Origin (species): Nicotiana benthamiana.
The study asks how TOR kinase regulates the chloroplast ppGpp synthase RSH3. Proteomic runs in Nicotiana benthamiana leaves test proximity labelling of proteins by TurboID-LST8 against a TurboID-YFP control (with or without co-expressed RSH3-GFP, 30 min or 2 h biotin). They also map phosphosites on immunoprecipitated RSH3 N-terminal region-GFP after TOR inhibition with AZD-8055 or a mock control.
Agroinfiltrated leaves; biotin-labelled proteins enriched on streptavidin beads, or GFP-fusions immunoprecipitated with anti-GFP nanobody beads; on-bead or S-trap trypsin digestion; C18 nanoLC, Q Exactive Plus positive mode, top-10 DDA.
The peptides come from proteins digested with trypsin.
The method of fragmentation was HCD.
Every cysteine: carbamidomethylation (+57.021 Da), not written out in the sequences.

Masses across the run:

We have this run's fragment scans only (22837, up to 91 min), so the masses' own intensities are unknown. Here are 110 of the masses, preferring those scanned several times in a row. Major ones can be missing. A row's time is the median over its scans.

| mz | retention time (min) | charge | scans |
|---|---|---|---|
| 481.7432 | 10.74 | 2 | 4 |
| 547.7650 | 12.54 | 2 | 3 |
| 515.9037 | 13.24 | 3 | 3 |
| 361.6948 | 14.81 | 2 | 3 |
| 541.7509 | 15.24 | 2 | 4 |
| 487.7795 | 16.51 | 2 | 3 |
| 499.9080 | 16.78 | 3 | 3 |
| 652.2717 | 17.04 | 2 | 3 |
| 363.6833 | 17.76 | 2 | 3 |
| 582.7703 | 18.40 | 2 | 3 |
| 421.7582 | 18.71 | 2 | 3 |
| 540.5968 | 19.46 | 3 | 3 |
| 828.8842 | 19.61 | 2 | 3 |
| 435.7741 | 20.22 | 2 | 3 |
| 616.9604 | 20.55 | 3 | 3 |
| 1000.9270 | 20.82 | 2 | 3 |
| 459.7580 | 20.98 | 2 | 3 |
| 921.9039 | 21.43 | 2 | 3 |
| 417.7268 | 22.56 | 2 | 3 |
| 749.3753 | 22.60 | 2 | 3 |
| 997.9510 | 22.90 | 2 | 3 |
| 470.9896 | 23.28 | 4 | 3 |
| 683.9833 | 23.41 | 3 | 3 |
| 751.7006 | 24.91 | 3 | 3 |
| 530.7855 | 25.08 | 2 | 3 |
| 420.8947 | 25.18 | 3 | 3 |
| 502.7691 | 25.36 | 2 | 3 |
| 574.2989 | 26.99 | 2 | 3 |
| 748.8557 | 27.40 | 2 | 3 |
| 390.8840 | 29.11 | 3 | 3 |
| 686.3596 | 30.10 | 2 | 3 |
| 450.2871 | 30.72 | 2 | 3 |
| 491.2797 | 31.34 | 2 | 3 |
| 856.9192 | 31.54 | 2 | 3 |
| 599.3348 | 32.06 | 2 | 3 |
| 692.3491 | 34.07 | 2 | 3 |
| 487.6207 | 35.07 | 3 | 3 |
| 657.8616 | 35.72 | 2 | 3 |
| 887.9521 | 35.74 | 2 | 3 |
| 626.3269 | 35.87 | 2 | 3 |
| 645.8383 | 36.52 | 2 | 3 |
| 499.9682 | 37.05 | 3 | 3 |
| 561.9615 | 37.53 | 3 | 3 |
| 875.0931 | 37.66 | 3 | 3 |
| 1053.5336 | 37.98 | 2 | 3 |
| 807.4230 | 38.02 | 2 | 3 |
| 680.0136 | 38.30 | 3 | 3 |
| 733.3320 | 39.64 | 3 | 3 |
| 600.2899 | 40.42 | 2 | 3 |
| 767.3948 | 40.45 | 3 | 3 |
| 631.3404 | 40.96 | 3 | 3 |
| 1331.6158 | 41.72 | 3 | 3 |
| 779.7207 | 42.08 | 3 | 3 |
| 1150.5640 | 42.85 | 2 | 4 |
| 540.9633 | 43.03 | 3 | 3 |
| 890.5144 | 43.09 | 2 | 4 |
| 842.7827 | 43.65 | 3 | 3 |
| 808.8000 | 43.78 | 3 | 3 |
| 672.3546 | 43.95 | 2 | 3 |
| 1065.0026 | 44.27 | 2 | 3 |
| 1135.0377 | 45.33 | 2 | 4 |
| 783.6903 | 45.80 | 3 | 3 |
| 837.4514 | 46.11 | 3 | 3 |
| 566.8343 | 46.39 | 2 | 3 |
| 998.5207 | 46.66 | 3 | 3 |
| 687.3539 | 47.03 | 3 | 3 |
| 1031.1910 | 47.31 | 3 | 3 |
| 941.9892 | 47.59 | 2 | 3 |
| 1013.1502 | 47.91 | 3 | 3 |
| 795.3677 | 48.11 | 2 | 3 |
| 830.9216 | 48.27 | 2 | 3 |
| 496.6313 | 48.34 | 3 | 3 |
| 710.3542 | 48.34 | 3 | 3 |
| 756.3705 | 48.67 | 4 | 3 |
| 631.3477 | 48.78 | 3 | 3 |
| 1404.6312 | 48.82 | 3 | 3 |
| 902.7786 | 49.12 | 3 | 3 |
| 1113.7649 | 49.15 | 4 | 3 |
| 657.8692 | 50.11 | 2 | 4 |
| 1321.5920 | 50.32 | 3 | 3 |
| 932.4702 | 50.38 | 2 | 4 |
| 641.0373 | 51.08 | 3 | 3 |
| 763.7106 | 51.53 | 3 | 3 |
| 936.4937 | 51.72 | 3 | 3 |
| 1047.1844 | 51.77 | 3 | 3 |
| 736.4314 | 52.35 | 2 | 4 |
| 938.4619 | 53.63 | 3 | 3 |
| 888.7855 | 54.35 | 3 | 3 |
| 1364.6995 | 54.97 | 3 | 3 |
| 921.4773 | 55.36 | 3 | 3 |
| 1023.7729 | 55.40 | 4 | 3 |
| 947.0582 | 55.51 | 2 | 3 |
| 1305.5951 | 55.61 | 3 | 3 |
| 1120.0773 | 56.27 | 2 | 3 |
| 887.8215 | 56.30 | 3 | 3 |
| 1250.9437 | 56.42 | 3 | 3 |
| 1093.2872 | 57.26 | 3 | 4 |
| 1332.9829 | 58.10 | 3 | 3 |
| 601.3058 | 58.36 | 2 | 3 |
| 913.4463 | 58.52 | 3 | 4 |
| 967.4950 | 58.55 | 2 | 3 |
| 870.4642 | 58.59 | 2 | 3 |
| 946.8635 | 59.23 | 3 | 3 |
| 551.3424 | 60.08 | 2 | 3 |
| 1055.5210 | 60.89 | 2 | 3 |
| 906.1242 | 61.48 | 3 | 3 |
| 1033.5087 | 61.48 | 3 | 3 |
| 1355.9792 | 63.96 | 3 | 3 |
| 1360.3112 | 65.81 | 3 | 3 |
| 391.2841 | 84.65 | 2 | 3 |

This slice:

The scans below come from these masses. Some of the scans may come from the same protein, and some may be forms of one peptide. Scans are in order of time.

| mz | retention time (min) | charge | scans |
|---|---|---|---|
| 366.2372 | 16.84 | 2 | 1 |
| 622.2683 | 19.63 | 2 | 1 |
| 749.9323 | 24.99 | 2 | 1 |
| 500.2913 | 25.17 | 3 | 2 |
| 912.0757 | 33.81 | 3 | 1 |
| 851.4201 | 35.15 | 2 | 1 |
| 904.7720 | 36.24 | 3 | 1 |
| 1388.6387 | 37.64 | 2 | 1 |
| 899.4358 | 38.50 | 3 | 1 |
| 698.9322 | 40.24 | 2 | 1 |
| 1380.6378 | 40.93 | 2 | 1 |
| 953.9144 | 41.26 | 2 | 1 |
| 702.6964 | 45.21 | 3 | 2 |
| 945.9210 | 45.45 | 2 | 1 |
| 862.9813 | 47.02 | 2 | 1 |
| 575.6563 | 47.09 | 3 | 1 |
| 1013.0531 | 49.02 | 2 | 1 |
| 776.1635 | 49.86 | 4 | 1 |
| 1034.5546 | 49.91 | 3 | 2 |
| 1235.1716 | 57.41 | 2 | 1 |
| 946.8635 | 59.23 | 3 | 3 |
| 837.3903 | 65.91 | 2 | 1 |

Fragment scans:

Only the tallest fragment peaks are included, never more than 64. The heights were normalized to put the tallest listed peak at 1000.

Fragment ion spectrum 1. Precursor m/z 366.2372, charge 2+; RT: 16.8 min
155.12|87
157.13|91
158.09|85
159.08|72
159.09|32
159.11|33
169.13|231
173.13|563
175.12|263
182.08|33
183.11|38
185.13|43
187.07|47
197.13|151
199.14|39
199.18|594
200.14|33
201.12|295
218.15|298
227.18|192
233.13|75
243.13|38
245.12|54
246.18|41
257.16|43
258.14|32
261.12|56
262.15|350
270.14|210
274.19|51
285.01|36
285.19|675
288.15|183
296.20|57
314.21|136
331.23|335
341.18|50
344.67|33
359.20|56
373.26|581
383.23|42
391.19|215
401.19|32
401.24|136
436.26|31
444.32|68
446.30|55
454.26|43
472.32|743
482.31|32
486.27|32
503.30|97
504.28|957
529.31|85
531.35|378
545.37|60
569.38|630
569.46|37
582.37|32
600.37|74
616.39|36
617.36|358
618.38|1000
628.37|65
Fragment assignments: 218.15 = y(2), 331.23 = y(3), 444.32 = y(4), 531.35 = y(5), 618.38 = y(6), 201.12 = b(2), 288.15 = b(3), 401.24 = b(4), 200.14 = y(2)-H2O, 314.21 = y(3)-NH3, 600.37 = y(6)-H2O, 183.11 = b(2)-H2O, 270.14 = b(3)-H2O, 383.23 = b(4)-H2O, 173.13 = a(2)
Peptide call: LSSILAK (confidence 95%)
From: 60S ribosomal protein L13a-4 (LOC104217057, A0A1U7VGN7, Nicotiana sylvestris)

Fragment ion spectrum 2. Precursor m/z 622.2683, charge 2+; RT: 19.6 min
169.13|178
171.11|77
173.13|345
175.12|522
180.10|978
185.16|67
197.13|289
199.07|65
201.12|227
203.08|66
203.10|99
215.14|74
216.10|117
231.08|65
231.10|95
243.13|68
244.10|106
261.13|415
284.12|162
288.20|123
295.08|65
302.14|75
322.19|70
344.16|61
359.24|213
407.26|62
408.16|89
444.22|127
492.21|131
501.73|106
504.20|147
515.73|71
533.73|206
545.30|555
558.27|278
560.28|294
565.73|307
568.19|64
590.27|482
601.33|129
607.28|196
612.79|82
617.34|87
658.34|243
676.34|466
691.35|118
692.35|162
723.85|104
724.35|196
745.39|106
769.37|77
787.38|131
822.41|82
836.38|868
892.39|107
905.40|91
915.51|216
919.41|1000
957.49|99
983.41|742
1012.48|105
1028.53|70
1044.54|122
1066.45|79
Fragment assignments: 175.12 = y(1), 288.20 = y(2), 359.24 = y(3), 545.30 = y(5), 676.34 = y(6), 836.38 = y(7), 983.41 = y(8), 492.21 = y(8)++, 565.73 = y(9)++, 261.13 = b(2), 408.16 = b(3), 568.19 = b(4), 919.41 = y(8)-CH4SO, 1066.45 = y(9)-CH4SO, 533.73 = y(9)-CH4SO++, 197.13 = b(2)-CH4SO, 344.16 = b(3)-CH4SO, 590.27 = precursor-CH4SO++
Peptide call: LM[Oxidation]M[Oxidation]CMGEAIR (confidence 99%)
From: Sedoheptulose-1,7-bisphosphatase, chloroplastic (LOC104226404, A0A1U7WHF7, Nicotiana sylvestris)

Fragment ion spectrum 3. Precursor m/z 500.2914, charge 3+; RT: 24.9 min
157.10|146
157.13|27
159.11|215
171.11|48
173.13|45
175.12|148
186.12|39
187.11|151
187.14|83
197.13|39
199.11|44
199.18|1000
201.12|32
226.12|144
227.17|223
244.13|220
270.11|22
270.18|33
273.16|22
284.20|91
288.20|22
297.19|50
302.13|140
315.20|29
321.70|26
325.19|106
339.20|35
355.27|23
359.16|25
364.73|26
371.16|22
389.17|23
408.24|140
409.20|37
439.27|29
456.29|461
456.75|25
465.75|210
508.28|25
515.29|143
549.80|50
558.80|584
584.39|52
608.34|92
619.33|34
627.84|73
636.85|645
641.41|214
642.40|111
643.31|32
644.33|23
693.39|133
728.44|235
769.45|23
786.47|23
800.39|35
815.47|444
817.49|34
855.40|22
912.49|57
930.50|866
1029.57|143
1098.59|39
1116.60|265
Fragment assignments: 175.12 = y(1), 288.20 = y(2), 456.29 = y(4), 584.39 = y(5), 641.41 = y(6), 728.44 = y(7), 364.73 = y(7)++, 815.47 = y(8), 408.24 = y(8)++, 930.50 = y(9), 465.75 = y(9)++, 1029.57 = y(10), 515.29 = y(10)++, 1116.60 = y(11), 558.80 = y(11)++, 608.34 = y(12)++, 636.85 = y(13)++, 693.39 = y(14)++, 227.17 = b(2), 284.20 = b(3), 439.27 = y(4)-NH3, 912.49 = y(9)-H2O, 456.75 = y(9)-H2O++, 1098.59 = y(11)-H2O, 549.80 = y(11)-H2O++, 627.84 = y(13)-H2O++, 199.18 = a(2), 157.10 = GV internal, 159.11 = VS-CO internal, 171.11 = IG internal, 186.12 = GK internal, 187.11 = VS internal, 226.12 = GVS-H2O internal, 244.13 = GVS internal, 270.18 = IGV internal, 273.16 = SGK internal, 297.19 = KPA internal, 302.13 = SVD internal, 389.17 = SVDS internal
Peptide call: IIGVSVDSSGKPALR (confidence 99%)
From: Glycine cleavage system P protein (LOC107783010, A0A1S3Z4R3, Nicotiana tabacum)

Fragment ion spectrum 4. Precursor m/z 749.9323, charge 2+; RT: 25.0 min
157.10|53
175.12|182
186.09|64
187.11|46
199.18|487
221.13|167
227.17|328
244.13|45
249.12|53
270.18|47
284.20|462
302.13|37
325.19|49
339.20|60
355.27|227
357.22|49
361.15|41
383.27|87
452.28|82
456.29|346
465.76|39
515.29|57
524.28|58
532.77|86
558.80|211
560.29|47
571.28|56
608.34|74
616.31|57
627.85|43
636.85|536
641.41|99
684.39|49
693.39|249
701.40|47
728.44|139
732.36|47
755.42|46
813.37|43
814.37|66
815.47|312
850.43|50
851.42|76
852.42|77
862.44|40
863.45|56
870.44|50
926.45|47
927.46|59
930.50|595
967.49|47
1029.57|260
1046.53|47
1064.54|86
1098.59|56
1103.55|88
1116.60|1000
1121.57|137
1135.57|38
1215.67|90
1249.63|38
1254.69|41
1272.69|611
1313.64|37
The same neutral mass as scan 3, at another charge and at about the same time. Recurring here: that scan's y(9), y(10), y(10)++, y(11), y(11)++, y(12)++, y(13)++ and y(14)++.
Fragment assignments: 175.12 = y(1), 456.29 = y(4), 641.41 = y(6), 728.44 = y(7), 815.47 = y(8), 930.50 = y(9), 1029.57 = y(10), 515.29 = y(10)++, 1116.60 = y(11), 558.80 = y(11)++, 1215.67 = y(12), 608.34 = y(12)++, 1272.69 = y(13), 636.85 = y(13)++, 693.39 = y(14)++, 227.17 = b(2), 284.20 = b(3), 383.27 = b(4), 684.39 = b(7), 1098.59 = y(11)-H2O, 452.28 = b(5)-H2O, 199.18 = a(2), 355.27 = a(4), 157.10 = GV internal, 187.11 = VS internal, 244.13 = GVS internal, 270.18 = IGV internal, 302.13 = SVD internal, 357.22 = IGVS internal
Peptide call: IIGVSVDSSGKPALR (confidence 99%)
From: Glycine cleavage system P protein (LOC107783010, A0A1S3Z4R3, Nicotiana tabacum)

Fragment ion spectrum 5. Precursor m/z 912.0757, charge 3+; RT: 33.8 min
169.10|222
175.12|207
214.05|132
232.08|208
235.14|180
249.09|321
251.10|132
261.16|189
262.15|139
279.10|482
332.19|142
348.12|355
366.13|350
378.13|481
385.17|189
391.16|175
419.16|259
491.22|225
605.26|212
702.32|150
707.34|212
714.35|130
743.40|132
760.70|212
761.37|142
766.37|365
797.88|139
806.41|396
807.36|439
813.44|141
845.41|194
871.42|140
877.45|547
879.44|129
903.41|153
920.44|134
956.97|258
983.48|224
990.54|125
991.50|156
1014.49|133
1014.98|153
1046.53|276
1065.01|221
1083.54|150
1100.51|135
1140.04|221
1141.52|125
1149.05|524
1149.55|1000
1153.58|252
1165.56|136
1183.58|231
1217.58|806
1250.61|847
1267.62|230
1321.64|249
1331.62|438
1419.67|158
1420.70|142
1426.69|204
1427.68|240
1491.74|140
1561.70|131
Fragment assignments: 261.16 = y(2), 332.19 = y(3), 707.34 = y(6), 806.41 = y(7), 877.45 = y(8), 990.54 = y(9), 1419.67 = y(13), 813.44 = y(8)-CH4SO
Peptide call: TASCGGTACVNSFGDEQLAVDM[Oxidation]LANK with an M+2 precursor (confidence 85%)
From: a variant or close relative of Sedoheptulose-1,7-bisphosphatase, chloroplastic (LOC104226404, A0A1U7WHF7, Nicotiana sylvestris)

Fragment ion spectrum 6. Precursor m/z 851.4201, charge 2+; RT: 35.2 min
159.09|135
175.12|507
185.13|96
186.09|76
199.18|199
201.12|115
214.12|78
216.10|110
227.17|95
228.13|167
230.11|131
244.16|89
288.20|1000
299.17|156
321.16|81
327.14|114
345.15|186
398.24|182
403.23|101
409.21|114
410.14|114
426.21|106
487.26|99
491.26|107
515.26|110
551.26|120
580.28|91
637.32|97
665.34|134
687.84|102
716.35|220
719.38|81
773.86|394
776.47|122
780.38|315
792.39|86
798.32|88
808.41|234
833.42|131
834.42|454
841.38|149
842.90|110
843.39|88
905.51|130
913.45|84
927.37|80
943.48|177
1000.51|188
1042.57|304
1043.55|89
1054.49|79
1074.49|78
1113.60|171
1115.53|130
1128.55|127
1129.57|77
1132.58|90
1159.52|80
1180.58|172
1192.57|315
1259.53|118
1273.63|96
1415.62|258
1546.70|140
Fragment assignments: 175.12 = y(1), 288.20 = y(2), 403.23 = y(3), 776.47 = y(6), 905.51 = y(7), 1042.57 = y(8), 1113.60 = y(9), 1273.63 = y(10), 637.32 = y(10)++, 687.84 = y(11)++, 716.35 = y(12)++, 842.90 = precursor-NH3++
Peptide call: GVNGTCAHEFIIDLR (confidence 99%)
From: Glycine cleavage system P protein (LOC107783010, A0A1S3Z4R3, Nicotiana tabacum)

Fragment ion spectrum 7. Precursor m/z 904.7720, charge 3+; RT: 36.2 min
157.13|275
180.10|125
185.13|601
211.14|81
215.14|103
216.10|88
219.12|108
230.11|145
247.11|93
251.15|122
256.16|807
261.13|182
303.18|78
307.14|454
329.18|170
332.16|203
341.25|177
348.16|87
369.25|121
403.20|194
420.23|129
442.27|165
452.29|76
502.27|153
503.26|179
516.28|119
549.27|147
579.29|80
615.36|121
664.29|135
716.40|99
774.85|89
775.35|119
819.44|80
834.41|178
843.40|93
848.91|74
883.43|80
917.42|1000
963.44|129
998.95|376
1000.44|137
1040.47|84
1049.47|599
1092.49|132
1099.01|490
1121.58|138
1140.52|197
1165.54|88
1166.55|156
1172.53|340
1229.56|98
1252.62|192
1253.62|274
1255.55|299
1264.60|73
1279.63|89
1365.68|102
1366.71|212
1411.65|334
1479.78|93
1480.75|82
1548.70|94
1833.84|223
Fragment assignments: 307.14 = y(2), 420.23 = y(3), 549.27 = y(4), 664.29 = y(5), 834.41 = y(7), 963.44 = y(8), 1092.49 = y(9), 1255.55 = y(10), 1411.65 = y(12), 1548.70 = y(13), 774.85 = y(13)++, 1833.84 = y(16), 917.42 = y(16)++, 998.95 = y(17)++, 1049.47 = y(18)++, 1099.01 = y(19)++, 1172.53 = y(20)++, 1264.60 = y(22)++, 843.40 = y(22)+++, 185.13 = b(2), 256.16 = b(3), 369.25 = b(4), 516.28 = b(5), 615.36 = b(6), 716.40 = b(7), 403.20 = y(3)-NH3, 1040.47 = y(18)-H2O++, 1140.52 = y(20)-CH4SO++, 452.29 = b(5)-CH4SO, 157.13 = a(2), 341.25 = a(4), 883.43 = precursor-CH4SO+++, 219.12 = M[Oxidation]V-CO internal, 247.11 = M[Oxidation]V internal, 261.13 = LM[Oxidation] internal, 332.16 = ALM[Oxidation] internal, 348.16 = M[Oxidation]VT internal, 579.29 = PSTHGV internal, 775.35 = y(13)++ 13C
Peptide call: LAALM[Oxidation]VTYPSTHGVYEEGIDEICK (confidence 99%)
From: Glycine cleavage system P protein (LOC107783010, A0A1S3Z4R3, Nicotiana tabacum)

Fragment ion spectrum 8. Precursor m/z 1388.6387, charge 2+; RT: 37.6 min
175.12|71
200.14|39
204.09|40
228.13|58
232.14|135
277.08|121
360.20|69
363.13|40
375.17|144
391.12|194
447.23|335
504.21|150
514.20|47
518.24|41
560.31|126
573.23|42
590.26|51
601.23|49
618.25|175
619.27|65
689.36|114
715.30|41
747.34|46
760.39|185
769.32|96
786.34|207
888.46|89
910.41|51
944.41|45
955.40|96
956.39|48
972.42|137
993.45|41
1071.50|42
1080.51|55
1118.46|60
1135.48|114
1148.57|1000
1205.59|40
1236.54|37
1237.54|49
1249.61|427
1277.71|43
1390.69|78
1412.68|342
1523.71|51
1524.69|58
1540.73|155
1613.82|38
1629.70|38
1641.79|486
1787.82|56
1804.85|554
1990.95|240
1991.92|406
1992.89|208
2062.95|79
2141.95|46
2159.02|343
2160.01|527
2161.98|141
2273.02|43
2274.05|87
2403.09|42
Fragment assignments: 175.12 = y(1), 232.14 = y(2), 360.20 = y(3), 447.23 = y(4), 560.31 = y(5), 689.36 = y(6), 760.39 = y(7), 888.46 = y(8), 1148.57 = y(10), 1249.61 = y(11), 1412.68 = y(12), 1540.73 = y(13), 1641.79 = y(14), 1804.85 = y(15), 2159.02 = y(18), 228.13 = b(2), 375.17 = b(3), 504.21 = b(4), 618.25 = b(5), 715.30 = b(6), 786.34 = b(7), 972.42 = b(8), 1135.48 = b(9), 1236.54 = b(10), 1523.71 = y(13)-NH3, 1787.82 = y(15)-NH3, 1071.50 = y(18)-NH3++, 601.23 = b(5)-NH3, 769.32 = b(7)-NH3, 955.40 = b(8)-NH3, 1118.46 = b(9)-NH3, 200.14 = a(2), 590.26 = a(5), 277.08 = M[Oxidation]E internal, 391.12 = M[Oxidation]EN internal, 518.24 = PAWY internal, 747.34 = PAWYTQ internal, 1237.54 = b(10) 13C, 2160.01 = y(18) 13C
Peptide call: NIM[Oxidation]ENPAWYTQYTPYQAEISQGR (confidence 99%)
From: Glycine cleavage system P protein (LOC107783010, A0A1S3Z4R3, Nicotiana tabacum)

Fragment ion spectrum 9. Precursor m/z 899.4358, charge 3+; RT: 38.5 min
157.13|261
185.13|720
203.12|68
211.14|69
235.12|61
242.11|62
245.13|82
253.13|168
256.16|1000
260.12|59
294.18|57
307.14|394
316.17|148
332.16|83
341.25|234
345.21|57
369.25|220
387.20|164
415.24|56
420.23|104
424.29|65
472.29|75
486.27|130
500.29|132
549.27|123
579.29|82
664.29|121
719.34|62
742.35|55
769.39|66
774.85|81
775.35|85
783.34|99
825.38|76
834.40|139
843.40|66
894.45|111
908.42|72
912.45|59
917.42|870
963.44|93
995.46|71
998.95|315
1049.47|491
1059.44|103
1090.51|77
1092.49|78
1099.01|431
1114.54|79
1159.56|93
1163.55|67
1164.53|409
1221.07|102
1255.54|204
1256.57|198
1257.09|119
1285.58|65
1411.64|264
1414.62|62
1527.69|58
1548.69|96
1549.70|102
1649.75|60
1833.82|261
Against scan 7, this peptide measures about 16.01 Da lighter. The peaks in common include that scan's y(12), y(13), y(13)++, y(16), y(16)++, y(17)++, y(18)++ and y(19)++. Moved by the same mass, divided by the ion's charge: that scan's y(20)++ to 1164.53.
Fragment assignments: 307.14 = y(2), 420.23 = y(3), 549.27 = y(4), 664.29 = y(5), 834.40 = y(7), 963.44 = y(8), 1092.49 = y(9), 1255.54 = y(10), 1411.64 = y(12), 1548.69 = y(13), 774.85 = y(13)++, 1649.75 = y(14), 825.38 = y(14)++, 1833.82 = y(16), 917.42 = y(16)++, 998.95 = y(17)++, 1049.47 = y(18)++, 1099.01 = y(19)++, 1164.53 = y(20)++, 1221.07 = y(21)++, 185.13 = b(2), 256.16 = b(3), 369.25 = b(4), 500.29 = b(5), 908.42 = y(16)-H2O++, 157.13 = a(2), 341.25 = a(4), 472.29 = a(5), 245.13 = LM internal, 316.17 = ALM internal, 332.16 = MVT internal, 387.20 = AALM internal, 415.24 = ALMV internal, 579.29 = PSTHGV internal, 775.35 = y(13)++ 13C, 1549.70 = y(13) 13C
Peptide call: LAALMVTYPSTHGVYEEGIDEICK (confidence 99%)
From: Glycine cleavage system P protein (LOC107783010, A0A1S3Z4R3, Nicotiana tabacum)

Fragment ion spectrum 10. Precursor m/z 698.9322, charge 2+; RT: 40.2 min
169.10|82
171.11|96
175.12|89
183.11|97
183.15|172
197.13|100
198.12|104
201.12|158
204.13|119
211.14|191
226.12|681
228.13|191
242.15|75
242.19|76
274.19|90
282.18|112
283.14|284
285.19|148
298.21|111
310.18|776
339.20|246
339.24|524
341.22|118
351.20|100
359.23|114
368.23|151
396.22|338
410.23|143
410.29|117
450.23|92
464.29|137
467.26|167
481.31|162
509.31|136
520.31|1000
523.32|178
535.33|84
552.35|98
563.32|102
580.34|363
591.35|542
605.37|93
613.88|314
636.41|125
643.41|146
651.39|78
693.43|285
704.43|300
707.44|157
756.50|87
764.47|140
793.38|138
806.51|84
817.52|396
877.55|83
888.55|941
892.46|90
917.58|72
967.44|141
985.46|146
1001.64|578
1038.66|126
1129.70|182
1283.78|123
Fragment assignments: 310.18 = y(2), 520.31 = y(4), 591.35 = y(5), 704.43 = y(6), 817.52 = y(7), 888.55 = y(8), 1001.64 = y(9), 1129.70 = y(10), 613.88 = y(11)++, 1283.78 = y(12), 171.11 = b(2), 396.22 = b(4), 509.31 = b(5), 580.34 = b(6), 693.43 = b(7), 806.51 = b(8), 877.55 = b(9), 563.32 = b(6)-NH3, 368.23 = a(4), 481.31 = a(5), 552.35 = a(6), 169.10 = AP internal, 183.15 = PI-CO internal, 198.12 = PQ-CO internal, 211.14 = PI internal, 226.12 = PQ internal, 242.15 = QL internal, 242.19 = IK internal, 282.18 = IAP internal, 283.14 = GPQ internal, 298.21 = LAI internal, 339.20 = PQL internal, 339.24 = PIK internal, 523.32 = PQLAI internal, 636.41 = PQLAII internal
Peptide call: LGPQLAIIAPIKY (confidence 99%)
From: 60S ribosomal protein L13a-4 (LOC104217057, A0A1U7VGN7, Nicotiana sylvestris)

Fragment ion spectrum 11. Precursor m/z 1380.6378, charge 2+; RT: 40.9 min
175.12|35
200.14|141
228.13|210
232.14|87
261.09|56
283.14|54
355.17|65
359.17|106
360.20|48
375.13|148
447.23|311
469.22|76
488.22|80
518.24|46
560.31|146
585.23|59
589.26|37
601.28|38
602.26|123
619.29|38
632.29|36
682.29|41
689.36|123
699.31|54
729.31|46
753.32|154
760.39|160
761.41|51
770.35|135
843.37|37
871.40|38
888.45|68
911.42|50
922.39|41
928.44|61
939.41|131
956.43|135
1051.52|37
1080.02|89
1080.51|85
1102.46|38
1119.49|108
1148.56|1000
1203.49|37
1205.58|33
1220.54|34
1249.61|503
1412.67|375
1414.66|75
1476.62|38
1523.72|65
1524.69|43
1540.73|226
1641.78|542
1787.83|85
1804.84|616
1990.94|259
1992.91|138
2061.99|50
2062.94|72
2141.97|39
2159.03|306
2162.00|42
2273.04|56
Compared with scan 8, the neutral mass is about 16.00 Da lighter. Recurring here: that scan's y(8), y(10), y(11), y(12), y(13), y(14), y(15) and y(18). Moved by the same mass: scan 8's b(3) to 359.17, b(4) to 488.22, b(5) to 602.26, b(6) to 699.31, b(7) to 770.35.
Fragment assignments: 175.12 = y(1), 232.14 = y(2), 360.20 = y(3), 447.23 = y(4), 560.31 = y(5), 689.36 = y(6), 760.39 = y(7), 888.45 = y(8), 1051.52 = y(9), 1148.56 = y(10), 1249.61 = y(11), 1412.67 = y(12), 1540.73 = y(13), 1641.78 = y(14), 1804.84 = y(15), 1990.94 = y(16), 2061.99 = y(17), 2159.03 = y(18), 1080.02 = y(18)++, 2273.04 = y(19), 228.13 = b(2), 359.17 = b(3), 488.22 = b(4), 602.26 = b(5), 699.31 = b(6), 770.35 = b(7), 956.43 = b(8), 1119.49 = b(9), 1220.54 = b(10), 1523.72 = y(13)-NH3, 1787.83 = y(15)-NH3, 2141.97 = y(18)-NH3, 585.23 = b(5)-NH3, 682.29 = b(6)-NH3, 753.32 = b(7)-NH3, 939.41 = b(8)-NH3, 1102.46 = b(9)-NH3, 1203.49 = b(10)-NH3, 200.14 = a(2), 283.14 = NPA internal, 355.17 = PAW internal, 375.13 = MEN internal, 469.22 = NPAW internal, 518.24 = PAWY internal, 589.26 = PYQAE internal, 619.29 = PAWYT internal
Peptide call: NIMENPAWYTQYTPYQAEISQGR (confidence 99%)
From: Glycine cleavage system P protein (LOC107783010, A0A1S3Z4R3, Nicotiana tabacum)

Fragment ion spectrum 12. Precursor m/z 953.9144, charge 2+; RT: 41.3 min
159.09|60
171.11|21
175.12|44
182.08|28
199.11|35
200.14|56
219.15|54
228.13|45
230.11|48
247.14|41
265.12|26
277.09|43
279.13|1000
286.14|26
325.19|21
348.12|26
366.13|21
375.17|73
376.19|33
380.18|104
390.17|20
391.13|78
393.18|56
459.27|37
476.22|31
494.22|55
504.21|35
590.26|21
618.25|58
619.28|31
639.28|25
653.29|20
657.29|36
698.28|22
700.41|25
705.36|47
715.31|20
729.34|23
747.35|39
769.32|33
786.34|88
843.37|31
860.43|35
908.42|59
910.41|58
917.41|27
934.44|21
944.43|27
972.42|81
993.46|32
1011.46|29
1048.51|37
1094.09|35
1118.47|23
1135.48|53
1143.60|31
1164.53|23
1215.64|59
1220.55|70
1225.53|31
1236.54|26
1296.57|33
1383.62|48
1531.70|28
Relative to scan 8, the neutral mass is about 869.45 Da lighter. Recurring here: scan 8's b(3), b(4), b(5), b(6), b(7), b(8), b(9) and b(10).
Fragment assignments: 182.08 = y(1), 279.13 = y(2), 380.18 = y(3), 228.13 = b(2), 375.17 = b(3), 504.21 = b(4), 618.25 = b(5), 715.31 = b(6), 786.34 = b(7), 972.42 = b(8), 1135.48 = b(9), 1236.54 = b(10), 653.29 = y(5)-H2O, 917.41 = y(7)-H2O, 698.28 = b(6)-NH3, 769.32 = b(7)-NH3, 1118.47 = b(9)-NH3, 200.14 = a(2), 476.22 = a(4), 590.26 = a(5), 171.11 = TP-CO internal, 199.11 = TP internal, 230.11 = TQ internal, 265.12 = YT internal, 277.09 = M[Oxidation]E internal, 390.17 = IM[Oxidation]E internal, 391.13 = M[Oxidation]EN internal, 393.18 = YTQ internal, 494.22 = TQYT internal, 159.09 = imm. W
Peptide call: NIM[Oxidation]ENPAWYTQYTPY (confidence 99%)
From: Glycine cleavage system P protein (LOC107783010, A0A1S3Z4R3, Nicotiana tabacum)

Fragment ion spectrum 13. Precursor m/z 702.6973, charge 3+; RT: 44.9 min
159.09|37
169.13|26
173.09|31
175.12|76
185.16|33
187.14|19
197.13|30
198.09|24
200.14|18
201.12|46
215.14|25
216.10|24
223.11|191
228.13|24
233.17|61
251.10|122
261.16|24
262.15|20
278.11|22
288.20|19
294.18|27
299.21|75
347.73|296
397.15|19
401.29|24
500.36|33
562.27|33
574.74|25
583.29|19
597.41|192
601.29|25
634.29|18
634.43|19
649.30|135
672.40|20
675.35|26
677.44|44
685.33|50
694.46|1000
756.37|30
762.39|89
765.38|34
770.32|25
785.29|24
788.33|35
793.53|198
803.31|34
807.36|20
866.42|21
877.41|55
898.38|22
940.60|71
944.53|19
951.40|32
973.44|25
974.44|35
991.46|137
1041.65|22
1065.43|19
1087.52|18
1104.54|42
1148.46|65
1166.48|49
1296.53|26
Fragment assignments: 175.12 = y(1), 288.20 = y(2), 401.29 = y(3), 500.36 = y(4), 597.41 = y(5), 299.21 = y(5)++, 694.46 = y(6), 347.73 = y(6)++, 793.53 = y(7), 940.60 = y(8), 1041.65 = y(9), 251.10 = b(2), 788.33 = b(7), 951.40 = b(8), 1065.43 = b(9), 1166.48 = b(10), 677.44 = y(6)-NH3, 770.32 = b(7)-H2O, 1148.46 = b(10)-H2O, 1296.53 = b(11)-NH3, 223.11 = a(2), 169.13 = VP-CO internal, 197.13 = VP internal, 198.09 = NT-H2O internal, 216.10 = NT internal, 278.11 = YN internal, 294.18 = VPP internal
Peptide call: SYIGM[Oxidation]GYYNTFVPPVILR (confidence 99%)
From: Glycine cleavage system P protein (LOC107783010, A0A1S3Z4R3, Nicotiana tabacum)

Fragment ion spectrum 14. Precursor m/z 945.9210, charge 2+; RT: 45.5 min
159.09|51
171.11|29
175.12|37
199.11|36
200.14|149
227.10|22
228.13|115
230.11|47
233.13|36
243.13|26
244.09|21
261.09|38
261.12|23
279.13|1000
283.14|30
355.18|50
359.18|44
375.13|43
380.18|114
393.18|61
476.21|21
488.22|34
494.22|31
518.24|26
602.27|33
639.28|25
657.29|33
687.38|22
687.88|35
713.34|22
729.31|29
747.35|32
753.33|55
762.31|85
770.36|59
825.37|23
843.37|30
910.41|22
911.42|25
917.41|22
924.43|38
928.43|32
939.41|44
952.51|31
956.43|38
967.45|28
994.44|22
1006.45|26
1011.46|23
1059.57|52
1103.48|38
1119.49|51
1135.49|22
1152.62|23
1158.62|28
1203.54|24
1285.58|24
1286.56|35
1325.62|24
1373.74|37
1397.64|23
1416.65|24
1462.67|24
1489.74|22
Compared with scan 12, this peptide measures about 15.99 Da lighter. The peaks in common include that scan's b(2), y(2) and y(3). Shifted by that mass: that scan's b(3) to 359.18, b(4) to 488.22, b(5) to 602.27, b(7) to 770.36, b(8) to 956.43.
Fragment assignments: 279.13 = y(2), 380.18 = y(3), 228.13 = b(2), 359.18 = b(3), 488.22 = b(4), 602.27 = b(5), 770.36 = b(7), 956.43 = b(8), 1119.49 = b(9), 261.12 = y(2)-H2O, 917.41 = y(7)-H2O, 1103.48 = y(8)-H2O, 753.33 = b(7)-NH3, 939.41 = b(8)-NH3, 1203.54 = b(10)-NH3, 200.14 = a(2), 928.43 = a(8), 171.11 = TP-CO internal, 199.11 = TP internal, 230.11 = TQ internal, 244.09 = EN internal, 261.09 = ME internal, 283.14 = NPA internal, 355.18 = PAW internal, 375.13 = MEN internal, 393.18 = YTQ internal, 494.22 = TQYT internal, 518.24 = PAWY internal, 747.35 = PAWYTQ internal, 159.09 = imm. W
Peptide call: NIMENPAWYTQYTPY (confidence 99%)
From: Glycine cleavage system P protein (LOC107783010, A0A1S3Z4R3, Nicotiana tabacum)

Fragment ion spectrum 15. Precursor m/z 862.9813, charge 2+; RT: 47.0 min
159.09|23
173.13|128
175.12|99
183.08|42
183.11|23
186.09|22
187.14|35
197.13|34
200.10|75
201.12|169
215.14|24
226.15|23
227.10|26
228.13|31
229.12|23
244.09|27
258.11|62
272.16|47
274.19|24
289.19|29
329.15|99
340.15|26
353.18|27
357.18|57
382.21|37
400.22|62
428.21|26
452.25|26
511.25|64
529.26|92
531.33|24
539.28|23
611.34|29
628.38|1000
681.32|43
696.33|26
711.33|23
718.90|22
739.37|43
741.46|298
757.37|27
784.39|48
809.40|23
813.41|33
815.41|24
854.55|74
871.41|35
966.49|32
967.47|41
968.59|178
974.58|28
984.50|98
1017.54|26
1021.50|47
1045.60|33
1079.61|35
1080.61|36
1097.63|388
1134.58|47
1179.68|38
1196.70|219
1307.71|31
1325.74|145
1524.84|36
Fragment assignments: 175.12 = y(1), 274.19 = y(2), 531.33 = y(5), 628.38 = y(6), 741.46 = y(7), 854.55 = y(8), 968.59 = y(9), 1097.63 = y(10), 1196.70 = y(11), 1325.74 = y(12), 1524.84 = y(14), 201.12 = b(2), 272.16 = b(3), 400.22 = b(4), 529.26 = b(5), 757.37 = b(7), 871.41 = b(8), 984.50 = b(9), 1079.61 = y(10)-H2O, 1080.61 = y(10)-NH3, 1179.68 = y(11)-NH3, 718.90 = y(13)-NH3++, 183.11 = b(2)-H2O, 382.21 = b(4)-H2O, 511.25 = b(5)-H2O, 739.37 = b(7)-H2O, 966.49 = b(9)-H2O, 967.47 = b(9)-NH3, 173.13 = a(2), 200.10 = AQ internal, 228.13 = NL internal, 229.12 = EV internal, 244.09 = EN internal, 258.11 = QE internal, 329.15 = AQE internal, 357.18 = QEV internal, 428.21 = AQEV internal
Peptide call: SIAQEVENLIPSGLVR (confidence 99%)
From: Glycine cleavage system P protein (LOC107783010, A0A1S3Z4R3, Nicotiana tabacum)

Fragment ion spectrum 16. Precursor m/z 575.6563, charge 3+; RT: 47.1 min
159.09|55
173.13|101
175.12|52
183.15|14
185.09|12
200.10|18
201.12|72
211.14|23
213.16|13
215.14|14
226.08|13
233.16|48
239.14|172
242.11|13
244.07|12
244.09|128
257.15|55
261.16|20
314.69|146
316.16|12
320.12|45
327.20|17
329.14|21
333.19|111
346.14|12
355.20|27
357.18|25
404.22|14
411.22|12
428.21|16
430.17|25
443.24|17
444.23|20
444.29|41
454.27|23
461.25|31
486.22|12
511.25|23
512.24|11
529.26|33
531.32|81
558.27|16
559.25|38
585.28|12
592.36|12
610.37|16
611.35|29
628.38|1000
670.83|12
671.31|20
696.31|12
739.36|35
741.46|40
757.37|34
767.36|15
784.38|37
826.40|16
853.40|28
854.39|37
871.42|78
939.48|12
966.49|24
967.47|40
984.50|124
Same neutral mass as scan 15, in a different charge state and at about the same time. The peaks in common include scan 15's b(5), b(7), b(8), b(9), y(1), y(5), y(6) and y(7).
Fragment assignments: 175.12 = y(1), 444.29 = y(4), 531.32 = y(5), 628.38 = y(6), 314.69 = y(6)++, 741.46 = y(7), 201.12 = b(2), 529.26 = b(5), 757.37 = b(7), 871.42 = b(8), 984.50 = b(9), 610.37 = y(6)-H2O, 611.35 = y(6)-NH3, 511.25 = b(5)-H2O, 739.36 = b(7)-H2O, 853.40 = b(8)-H2O, 854.39 = b(8)-NH3, 966.49 = b(9)-H2O, 967.47 = b(9)-NH3, 173.13 = a(2), 183.15 = IP-CO internal, 185.09 = PS internal, 200.10 = AQ internal, 211.14 = IP internal, 213.16 = LV internal, 226.08 = EN-H2O internal, 242.11 = PSG internal, 244.09 = EN internal, 329.14 = AQE internal, 355.20 = IPSG internal, 357.18 = QEV internal, 428.21 = AQEV internal, 454.27 = PSGLV internal, 486.22 = QEVE internal
Peptide call: SIAQEVENLIPSGLVR (confidence 99%)
From: Glycine cleavage system P protein (LOC107783010, A0A1S3Z4R3, Nicotiana tabacum)

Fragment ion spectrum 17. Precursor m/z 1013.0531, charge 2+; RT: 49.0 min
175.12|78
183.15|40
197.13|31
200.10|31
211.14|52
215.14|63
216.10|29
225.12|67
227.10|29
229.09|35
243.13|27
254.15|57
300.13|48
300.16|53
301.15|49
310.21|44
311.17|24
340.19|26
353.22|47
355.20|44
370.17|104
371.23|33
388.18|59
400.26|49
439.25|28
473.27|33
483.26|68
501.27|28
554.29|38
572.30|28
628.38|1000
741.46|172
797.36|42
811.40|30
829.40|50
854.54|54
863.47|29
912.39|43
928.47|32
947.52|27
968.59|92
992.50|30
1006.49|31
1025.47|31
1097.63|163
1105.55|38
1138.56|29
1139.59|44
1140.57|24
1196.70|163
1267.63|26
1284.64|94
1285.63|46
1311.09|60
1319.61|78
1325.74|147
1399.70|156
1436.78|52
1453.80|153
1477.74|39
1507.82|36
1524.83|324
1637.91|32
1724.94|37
Against scan 15, the neutral mass is about 300.14 Da heavier. The peaks in common include that scan's y(6), y(7), y(8), y(9), y(10), y(11), y(12) and y(14). Shifted by that mass: scan 15's b(2) to 501.27 (b(5) here), b(3) to 572.30 (b(6) here), b(5) to 829.40 (b(8) here), b(9) to 1284.64 (b(12) here).
Fragment assignments: 175.12 = y(1), 628.38 = y(6), 741.46 = y(7), 854.54 = y(8), 968.59 = y(9), 1097.63 = y(10), 1196.70 = y(11), 1325.74 = y(12), 1453.80 = y(13), 1524.83 = y(14), 1637.91 = y(15), 1724.94 = y(16), 301.15 = b(3), 388.18 = b(4), 501.27 = b(5), 572.30 = b(6), 829.40 = b(8), 928.47 = b(9), 1284.64 = b(12), 1436.78 = y(13)-NH3, 1507.82 = y(14)-NH3, 370.17 = b(4)-H2O, 483.26 = b(5)-H2O, 554.29 = b(6)-H2O, 811.40 = b(8)-H2O, 473.27 = a(5), 183.15 = IP-CO internal, 200.10 = AQ internal, 211.14 = IP internal, 216.10 = QS internal, 355.20 = IPSG internal
Peptide call: TAQSIAQEVENLIPSGLVR (confidence 99%)
From: Glycine cleavage system P protein (LOC107783010, A0A1S3Z4R3, Nicotiana tabacum)

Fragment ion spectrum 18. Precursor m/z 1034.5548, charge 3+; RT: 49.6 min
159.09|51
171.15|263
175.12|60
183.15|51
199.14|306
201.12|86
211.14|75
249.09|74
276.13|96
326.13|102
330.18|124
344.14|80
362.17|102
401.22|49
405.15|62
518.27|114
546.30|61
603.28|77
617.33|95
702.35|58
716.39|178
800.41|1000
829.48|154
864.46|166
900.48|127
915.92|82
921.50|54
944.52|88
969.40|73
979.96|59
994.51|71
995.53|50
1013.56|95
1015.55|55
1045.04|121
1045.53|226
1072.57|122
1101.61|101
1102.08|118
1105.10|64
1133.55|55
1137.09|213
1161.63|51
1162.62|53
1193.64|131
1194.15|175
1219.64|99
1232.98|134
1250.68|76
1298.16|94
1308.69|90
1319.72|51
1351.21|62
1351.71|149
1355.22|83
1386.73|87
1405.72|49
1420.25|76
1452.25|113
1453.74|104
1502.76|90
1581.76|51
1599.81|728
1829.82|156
Fragment assignments: 175.12 = y(1), 518.27 = y(5), 617.33 = y(6), 716.39 = y(7), 829.48 = y(8), 944.52 = y(9), 1015.55 = y(10), 1072.57 = y(11), 1219.64 = y(12), 1405.72 = y(14), 1502.76 = y(15), 1599.81 = y(16), 800.41 = y(16)++, 864.46 = y(17)++, 994.51 = y(19)++, 1045.04 = y(20)++, 1351.21 = y(26)++, 1386.73 = y(27)++, 1452.25 = y(28)++, 199.14 = b(2), 330.18 = b(3), 401.22 = b(4), 603.28 = b(6), 900.48 = b(9), 1013.56 = b(10), 1137.09 = b(22)++, 1193.64 = b(23)++, 1420.25 = y(28)-CH4SO++, 171.15 = a(2), 249.09 = TM[Oxidation] internal, 276.13 = FGA internal, 362.17 = LTM[Oxidation] internal, 405.15 = MASD internal, 1045.53 = y(20)++ 13C, 1351.71 = y(26)++ 13C
Peptide call: VVMASDLLALTM[Oxidation]LKPPGEFGADIVVGSAQR (confidence 99%)
From: Glycine cleavage system P protein (LOC107783010, A0A1S3Z4R3, Nicotiana tabacum)

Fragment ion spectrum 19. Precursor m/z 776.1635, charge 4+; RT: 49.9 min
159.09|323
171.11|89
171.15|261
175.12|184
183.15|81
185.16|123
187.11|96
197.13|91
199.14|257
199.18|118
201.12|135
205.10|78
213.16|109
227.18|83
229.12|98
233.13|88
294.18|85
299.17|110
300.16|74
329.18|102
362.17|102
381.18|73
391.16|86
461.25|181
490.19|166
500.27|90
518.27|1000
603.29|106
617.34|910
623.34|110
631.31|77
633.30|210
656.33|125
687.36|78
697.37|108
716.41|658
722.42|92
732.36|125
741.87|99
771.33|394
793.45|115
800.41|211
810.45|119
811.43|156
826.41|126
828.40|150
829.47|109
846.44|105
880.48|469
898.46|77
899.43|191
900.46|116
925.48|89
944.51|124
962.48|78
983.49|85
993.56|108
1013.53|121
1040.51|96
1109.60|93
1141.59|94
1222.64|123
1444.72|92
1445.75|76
The same neutral mass as scan 18, in a different charge state and at about the same time. A modification may sit on another residue here, which would move the fragments between the two sites. The peaks in common include that scan's b(2), y(1), y(5), y(6), y(7), y(9) and y(16)++.
Fragment assignments: 175.12 = y(1), 461.25 = y(4), 518.27 = y(5), 617.34 = y(6), 716.41 = y(7), 944.51 = y(9), 800.41 = y(16)++, 199.14 = b(2), 732.36 = b(7), 500.27 = y(5)-H2O, 898.46 = b(9)-H2O, 171.15 = a(2), 300.16 = ADI internal, 381.18 = PPGE internal, 391.16 = GEFG internal
Peptide call: VVM[Oxidation]ASDLLALTMLKPPGEFGADIVVGSAQR (confidence 70%); or VVMASDLLALTM[Oxidation]LKPPGEFGADIVVGSAQR (confidence 20%)
From: Glycine cleavage system P protein (LOC107783010, A0A1S3Z4R3, Nicotiana tabacum)

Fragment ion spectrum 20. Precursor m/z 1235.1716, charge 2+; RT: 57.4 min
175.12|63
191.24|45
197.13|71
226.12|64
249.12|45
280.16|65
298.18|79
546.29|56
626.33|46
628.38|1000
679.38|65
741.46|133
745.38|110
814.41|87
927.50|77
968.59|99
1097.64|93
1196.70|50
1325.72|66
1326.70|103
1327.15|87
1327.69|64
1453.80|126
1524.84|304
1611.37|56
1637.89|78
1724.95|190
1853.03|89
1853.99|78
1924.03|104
Relative to scan 17, the neutral mass is about 444.24 Da heavier. Shared peaks include scan 17's y(7), y(9), y(10), y(11), y(12), y(13), y(14) and y(16). Shifted by that mass: that scan's b(3) to 745.38 (b(7) here).
Fragment assignments: 175.12 = y(1), 628.38 = y(6), 741.46 = y(7), 968.59 = y(9), 1097.64 = y(10), 1196.70 = y(11), 1325.72 = y(12), 1453.80 = y(13), 1524.84 = y(14), 1724.95 = y(16), 1853.03 = y(17), 1924.03 = y(18), 197.13 = b(2), 298.18 = b(3), 546.29 = b(5), 745.38 = b(7), 280.16 = b(3)-H2O, 814.41 = b(8)-H2O, 927.50 = b(9)-H2O, 249.12 = TF internal
Peptide call: PVTFTAQSIAQEVENLIPSGLVR (confidence 99%)
From: Glycine cleavage system P protein (LOC107783010, A0A1S3Z4R3, Nicotiana tabacum)

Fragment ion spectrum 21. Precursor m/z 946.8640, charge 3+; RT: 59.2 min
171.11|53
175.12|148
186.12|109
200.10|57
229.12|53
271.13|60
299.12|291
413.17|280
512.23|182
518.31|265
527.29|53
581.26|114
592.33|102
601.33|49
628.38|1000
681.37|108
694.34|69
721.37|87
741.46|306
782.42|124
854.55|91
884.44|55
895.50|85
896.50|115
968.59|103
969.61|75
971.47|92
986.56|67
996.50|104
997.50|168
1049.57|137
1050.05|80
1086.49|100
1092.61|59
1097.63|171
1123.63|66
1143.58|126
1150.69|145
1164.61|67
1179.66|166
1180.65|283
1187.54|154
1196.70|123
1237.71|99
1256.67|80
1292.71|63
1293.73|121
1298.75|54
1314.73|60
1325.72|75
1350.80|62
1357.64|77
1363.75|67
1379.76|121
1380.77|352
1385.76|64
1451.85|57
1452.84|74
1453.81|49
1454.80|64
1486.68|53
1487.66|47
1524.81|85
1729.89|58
Compared with scan 20, this peptide measures about 369.24 Da heavier. Shared peaks include scan 20's y(6), y(7), y(9), y(10), y(11), y(12), y(13) and y(14).
Fragment assignments: 175.12 = y(1), 628.38 = y(6), 741.46 = y(7), 854.55 = y(8), 968.59 = y(9), 1097.63 = y(10), 1196.70 = y(11), 1325.72 = y(12), 1453.81 = y(13), 1524.81 = y(14), 986.56 = b(10), 601.33 = b(12)++, 1314.73 = b(13), 1385.76 = b(14), 1049.57 = b(20)++, 1179.66 = y(11)-NH3, 592.33 = b(12)-H2O++, 1454.80 = y(13) 13C
Peptide call: ALGKPVTFTAQSIAQEVENLIPSGLVR (confidence 90%)
From: Glycine cleavage system P protein (LOC107783010, A0A1S3Z4R3, Nicotiana tabacum)

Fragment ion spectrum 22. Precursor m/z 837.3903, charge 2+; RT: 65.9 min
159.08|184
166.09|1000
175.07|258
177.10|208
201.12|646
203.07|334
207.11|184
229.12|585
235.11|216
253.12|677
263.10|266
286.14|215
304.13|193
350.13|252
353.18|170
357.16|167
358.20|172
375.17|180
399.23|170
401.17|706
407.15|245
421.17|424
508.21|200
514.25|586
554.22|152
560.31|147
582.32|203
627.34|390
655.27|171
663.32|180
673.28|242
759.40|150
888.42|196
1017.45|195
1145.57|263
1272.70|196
Fragment assignments: 166.09 = y(1), 253.12 = y(2), 673.28 = y(6), 229.12 = b(2), 286.14 = b(3), 401.17 = b(4), 514.25 = b(5), 627.34 = b(6), 888.42 = b(8), 235.11 = y(2)-H2O, 350.13 = y(3)-H2O, 554.22 = y(5)-H2O, 655.27 = y(6)-H2O, 201.12 = a(2), 159.08 = TG internal, 175.07 = DS-CO internal, 203.07 = DS internal, 263.10 = FD internal, 357.16 = LCT-H2O internal, 375.17 = LCT internal, 399.23 = LGDL internal, 407.15 = GFDS internal, 421.17 = TGFD internal
Peptide call: DLGDLLCTITGFDSF (confidence 99%)
From: Glycine cleavage system P protein (LOC107783010, A0A1S3Z4R3, Nicotiana tabacum)

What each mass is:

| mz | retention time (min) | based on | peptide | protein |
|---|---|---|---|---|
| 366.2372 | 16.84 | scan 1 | LSSILAK | 60S ribosomal protein L13a-4 (A0A1U7VGN7) |
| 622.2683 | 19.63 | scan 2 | LM[Oxidation]M[Oxidation]CMGEAIR | Sedoheptulose-1,7-bisphosphatase, chloroplastic (A0A1U7WHF7) |
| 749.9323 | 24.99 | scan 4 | IIGVSVDSSGKPALR | Glycine cleavage system P protein (A0A1S3Z4R3) |
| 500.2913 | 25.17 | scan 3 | IIGVSVDSSGKPALR | Glycine cleavage system P protein (A0A1S3Z4R3) |
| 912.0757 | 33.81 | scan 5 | TASCGGTACVNSFGDEQLAVDM[Oxidation]LANK with an M+2 precursor | a variant or close relative of Sedoheptulose-1,7-bisphosphatase, chloroplastic (A0A1U7WHF7) |
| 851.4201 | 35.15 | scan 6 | GVNGTCAHEFIIDLR | Glycine cleavage system P protein (A0A1S3Z4R3) |
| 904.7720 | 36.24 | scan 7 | LAALM[Oxidation]VTYPSTHGVYEEGIDEICK | Glycine cleavage system P protein (A0A1S3Z4R3) |
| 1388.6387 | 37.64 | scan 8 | NIM[Oxidation]ENPAWYTQYTPYQAEISQGR | Glycine cleavage system P protein (A0A1S3Z4R3) |
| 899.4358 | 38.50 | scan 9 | LAALMVTYPSTHGVYEEGIDEICK | Glycine cleavage system P protein (A0A1S3Z4R3) |
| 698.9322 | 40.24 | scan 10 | LGPQLAIIAPIKY | 60S ribosomal protein L13a-4 (A0A1U7VGN7) |
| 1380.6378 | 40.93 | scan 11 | NIMENPAWYTQYTPYQAEISQGR | Glycine cleavage system P protein (A0A1S3Z4R3) |
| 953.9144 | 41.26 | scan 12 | NIM[Oxidation]ENPAWYTQYTPY | Glycine cleavage system P protein (A0A1S3Z4R3) |
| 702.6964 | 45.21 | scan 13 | SYIGM[Oxidation]GYYNTFVPPVILR | Glycine cleavage system P protein (A0A1S3Z4R3) |
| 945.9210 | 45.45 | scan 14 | NIMENPAWYTQYTPY | Glycine cleavage system P protein (A0A1S3Z4R3) |
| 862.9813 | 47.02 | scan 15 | SIAQEVENLIPSGLVR | Glycine cleavage system P protein (A0A1S3Z4R3) |
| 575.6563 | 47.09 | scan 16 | SIAQEVENLIPSGLVR | Glycine cleavage system P protein (A0A1S3Z4R3) |
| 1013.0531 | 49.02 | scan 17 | TAQSIAQEVENLIPSGLVR | Glycine cleavage system P protein (A0A1S3Z4R3) |
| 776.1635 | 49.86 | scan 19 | VVM[Oxidation]ASDLLALTMLKPPGEFGADIVVGSAQR (site uncertain) | Glycine cleavage system P protein (A0A1S3Z4R3) |
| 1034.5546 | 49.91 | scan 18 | VVMASDLLALTM[Oxidation]LKPPGEFGADIVVGSAQR | Glycine cleavage system P protein (A0A1S3Z4R3) |
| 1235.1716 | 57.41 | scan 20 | PVTFTAQSIAQEVENLIPSGLVR | Glycine cleavage system P protein (A0A1S3Z4R3) |
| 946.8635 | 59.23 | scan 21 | ALGKPVTFTAQSIAQEVENLIPSGLVR | Glycine cleavage system P protein (A0A1S3Z4R3) |
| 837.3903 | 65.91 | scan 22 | DLGDLLCTITGFDSF | Glycine cleavage system P protein (A0A1S3Z4R3) |

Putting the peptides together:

- Scans 1 and 10: 2 peptides of 60S ribosomal protein L13a-4 (LOC104217057, A0A1U7VGN7, Nicotiana sylvestris). These scans cover residues 24-30 and 194-206 of its 206 residues.
- Scans 2 and 5: 2 peptides of Sedoheptulose-1,7-bisphosphatase, chloroplastic (LOC104226404, A0A1U7WHF7, Nicotiana sylvestris) or of its close relatives.
- Scans 3, 4, 6, 7, 8, 9, 11, 12, 13, 14, 15, 16, 17, 18, 19, 20, 21 and 22: 12 peptides of Glycine cleavage system P protein (LOC107783010, A0A1S3Z4R3, Nicotiana tabacum). These scans cover residues 157-197, 317-346, 375-389, 516-542, 624-638, 719-742 and 884-898 of its 1046 residues.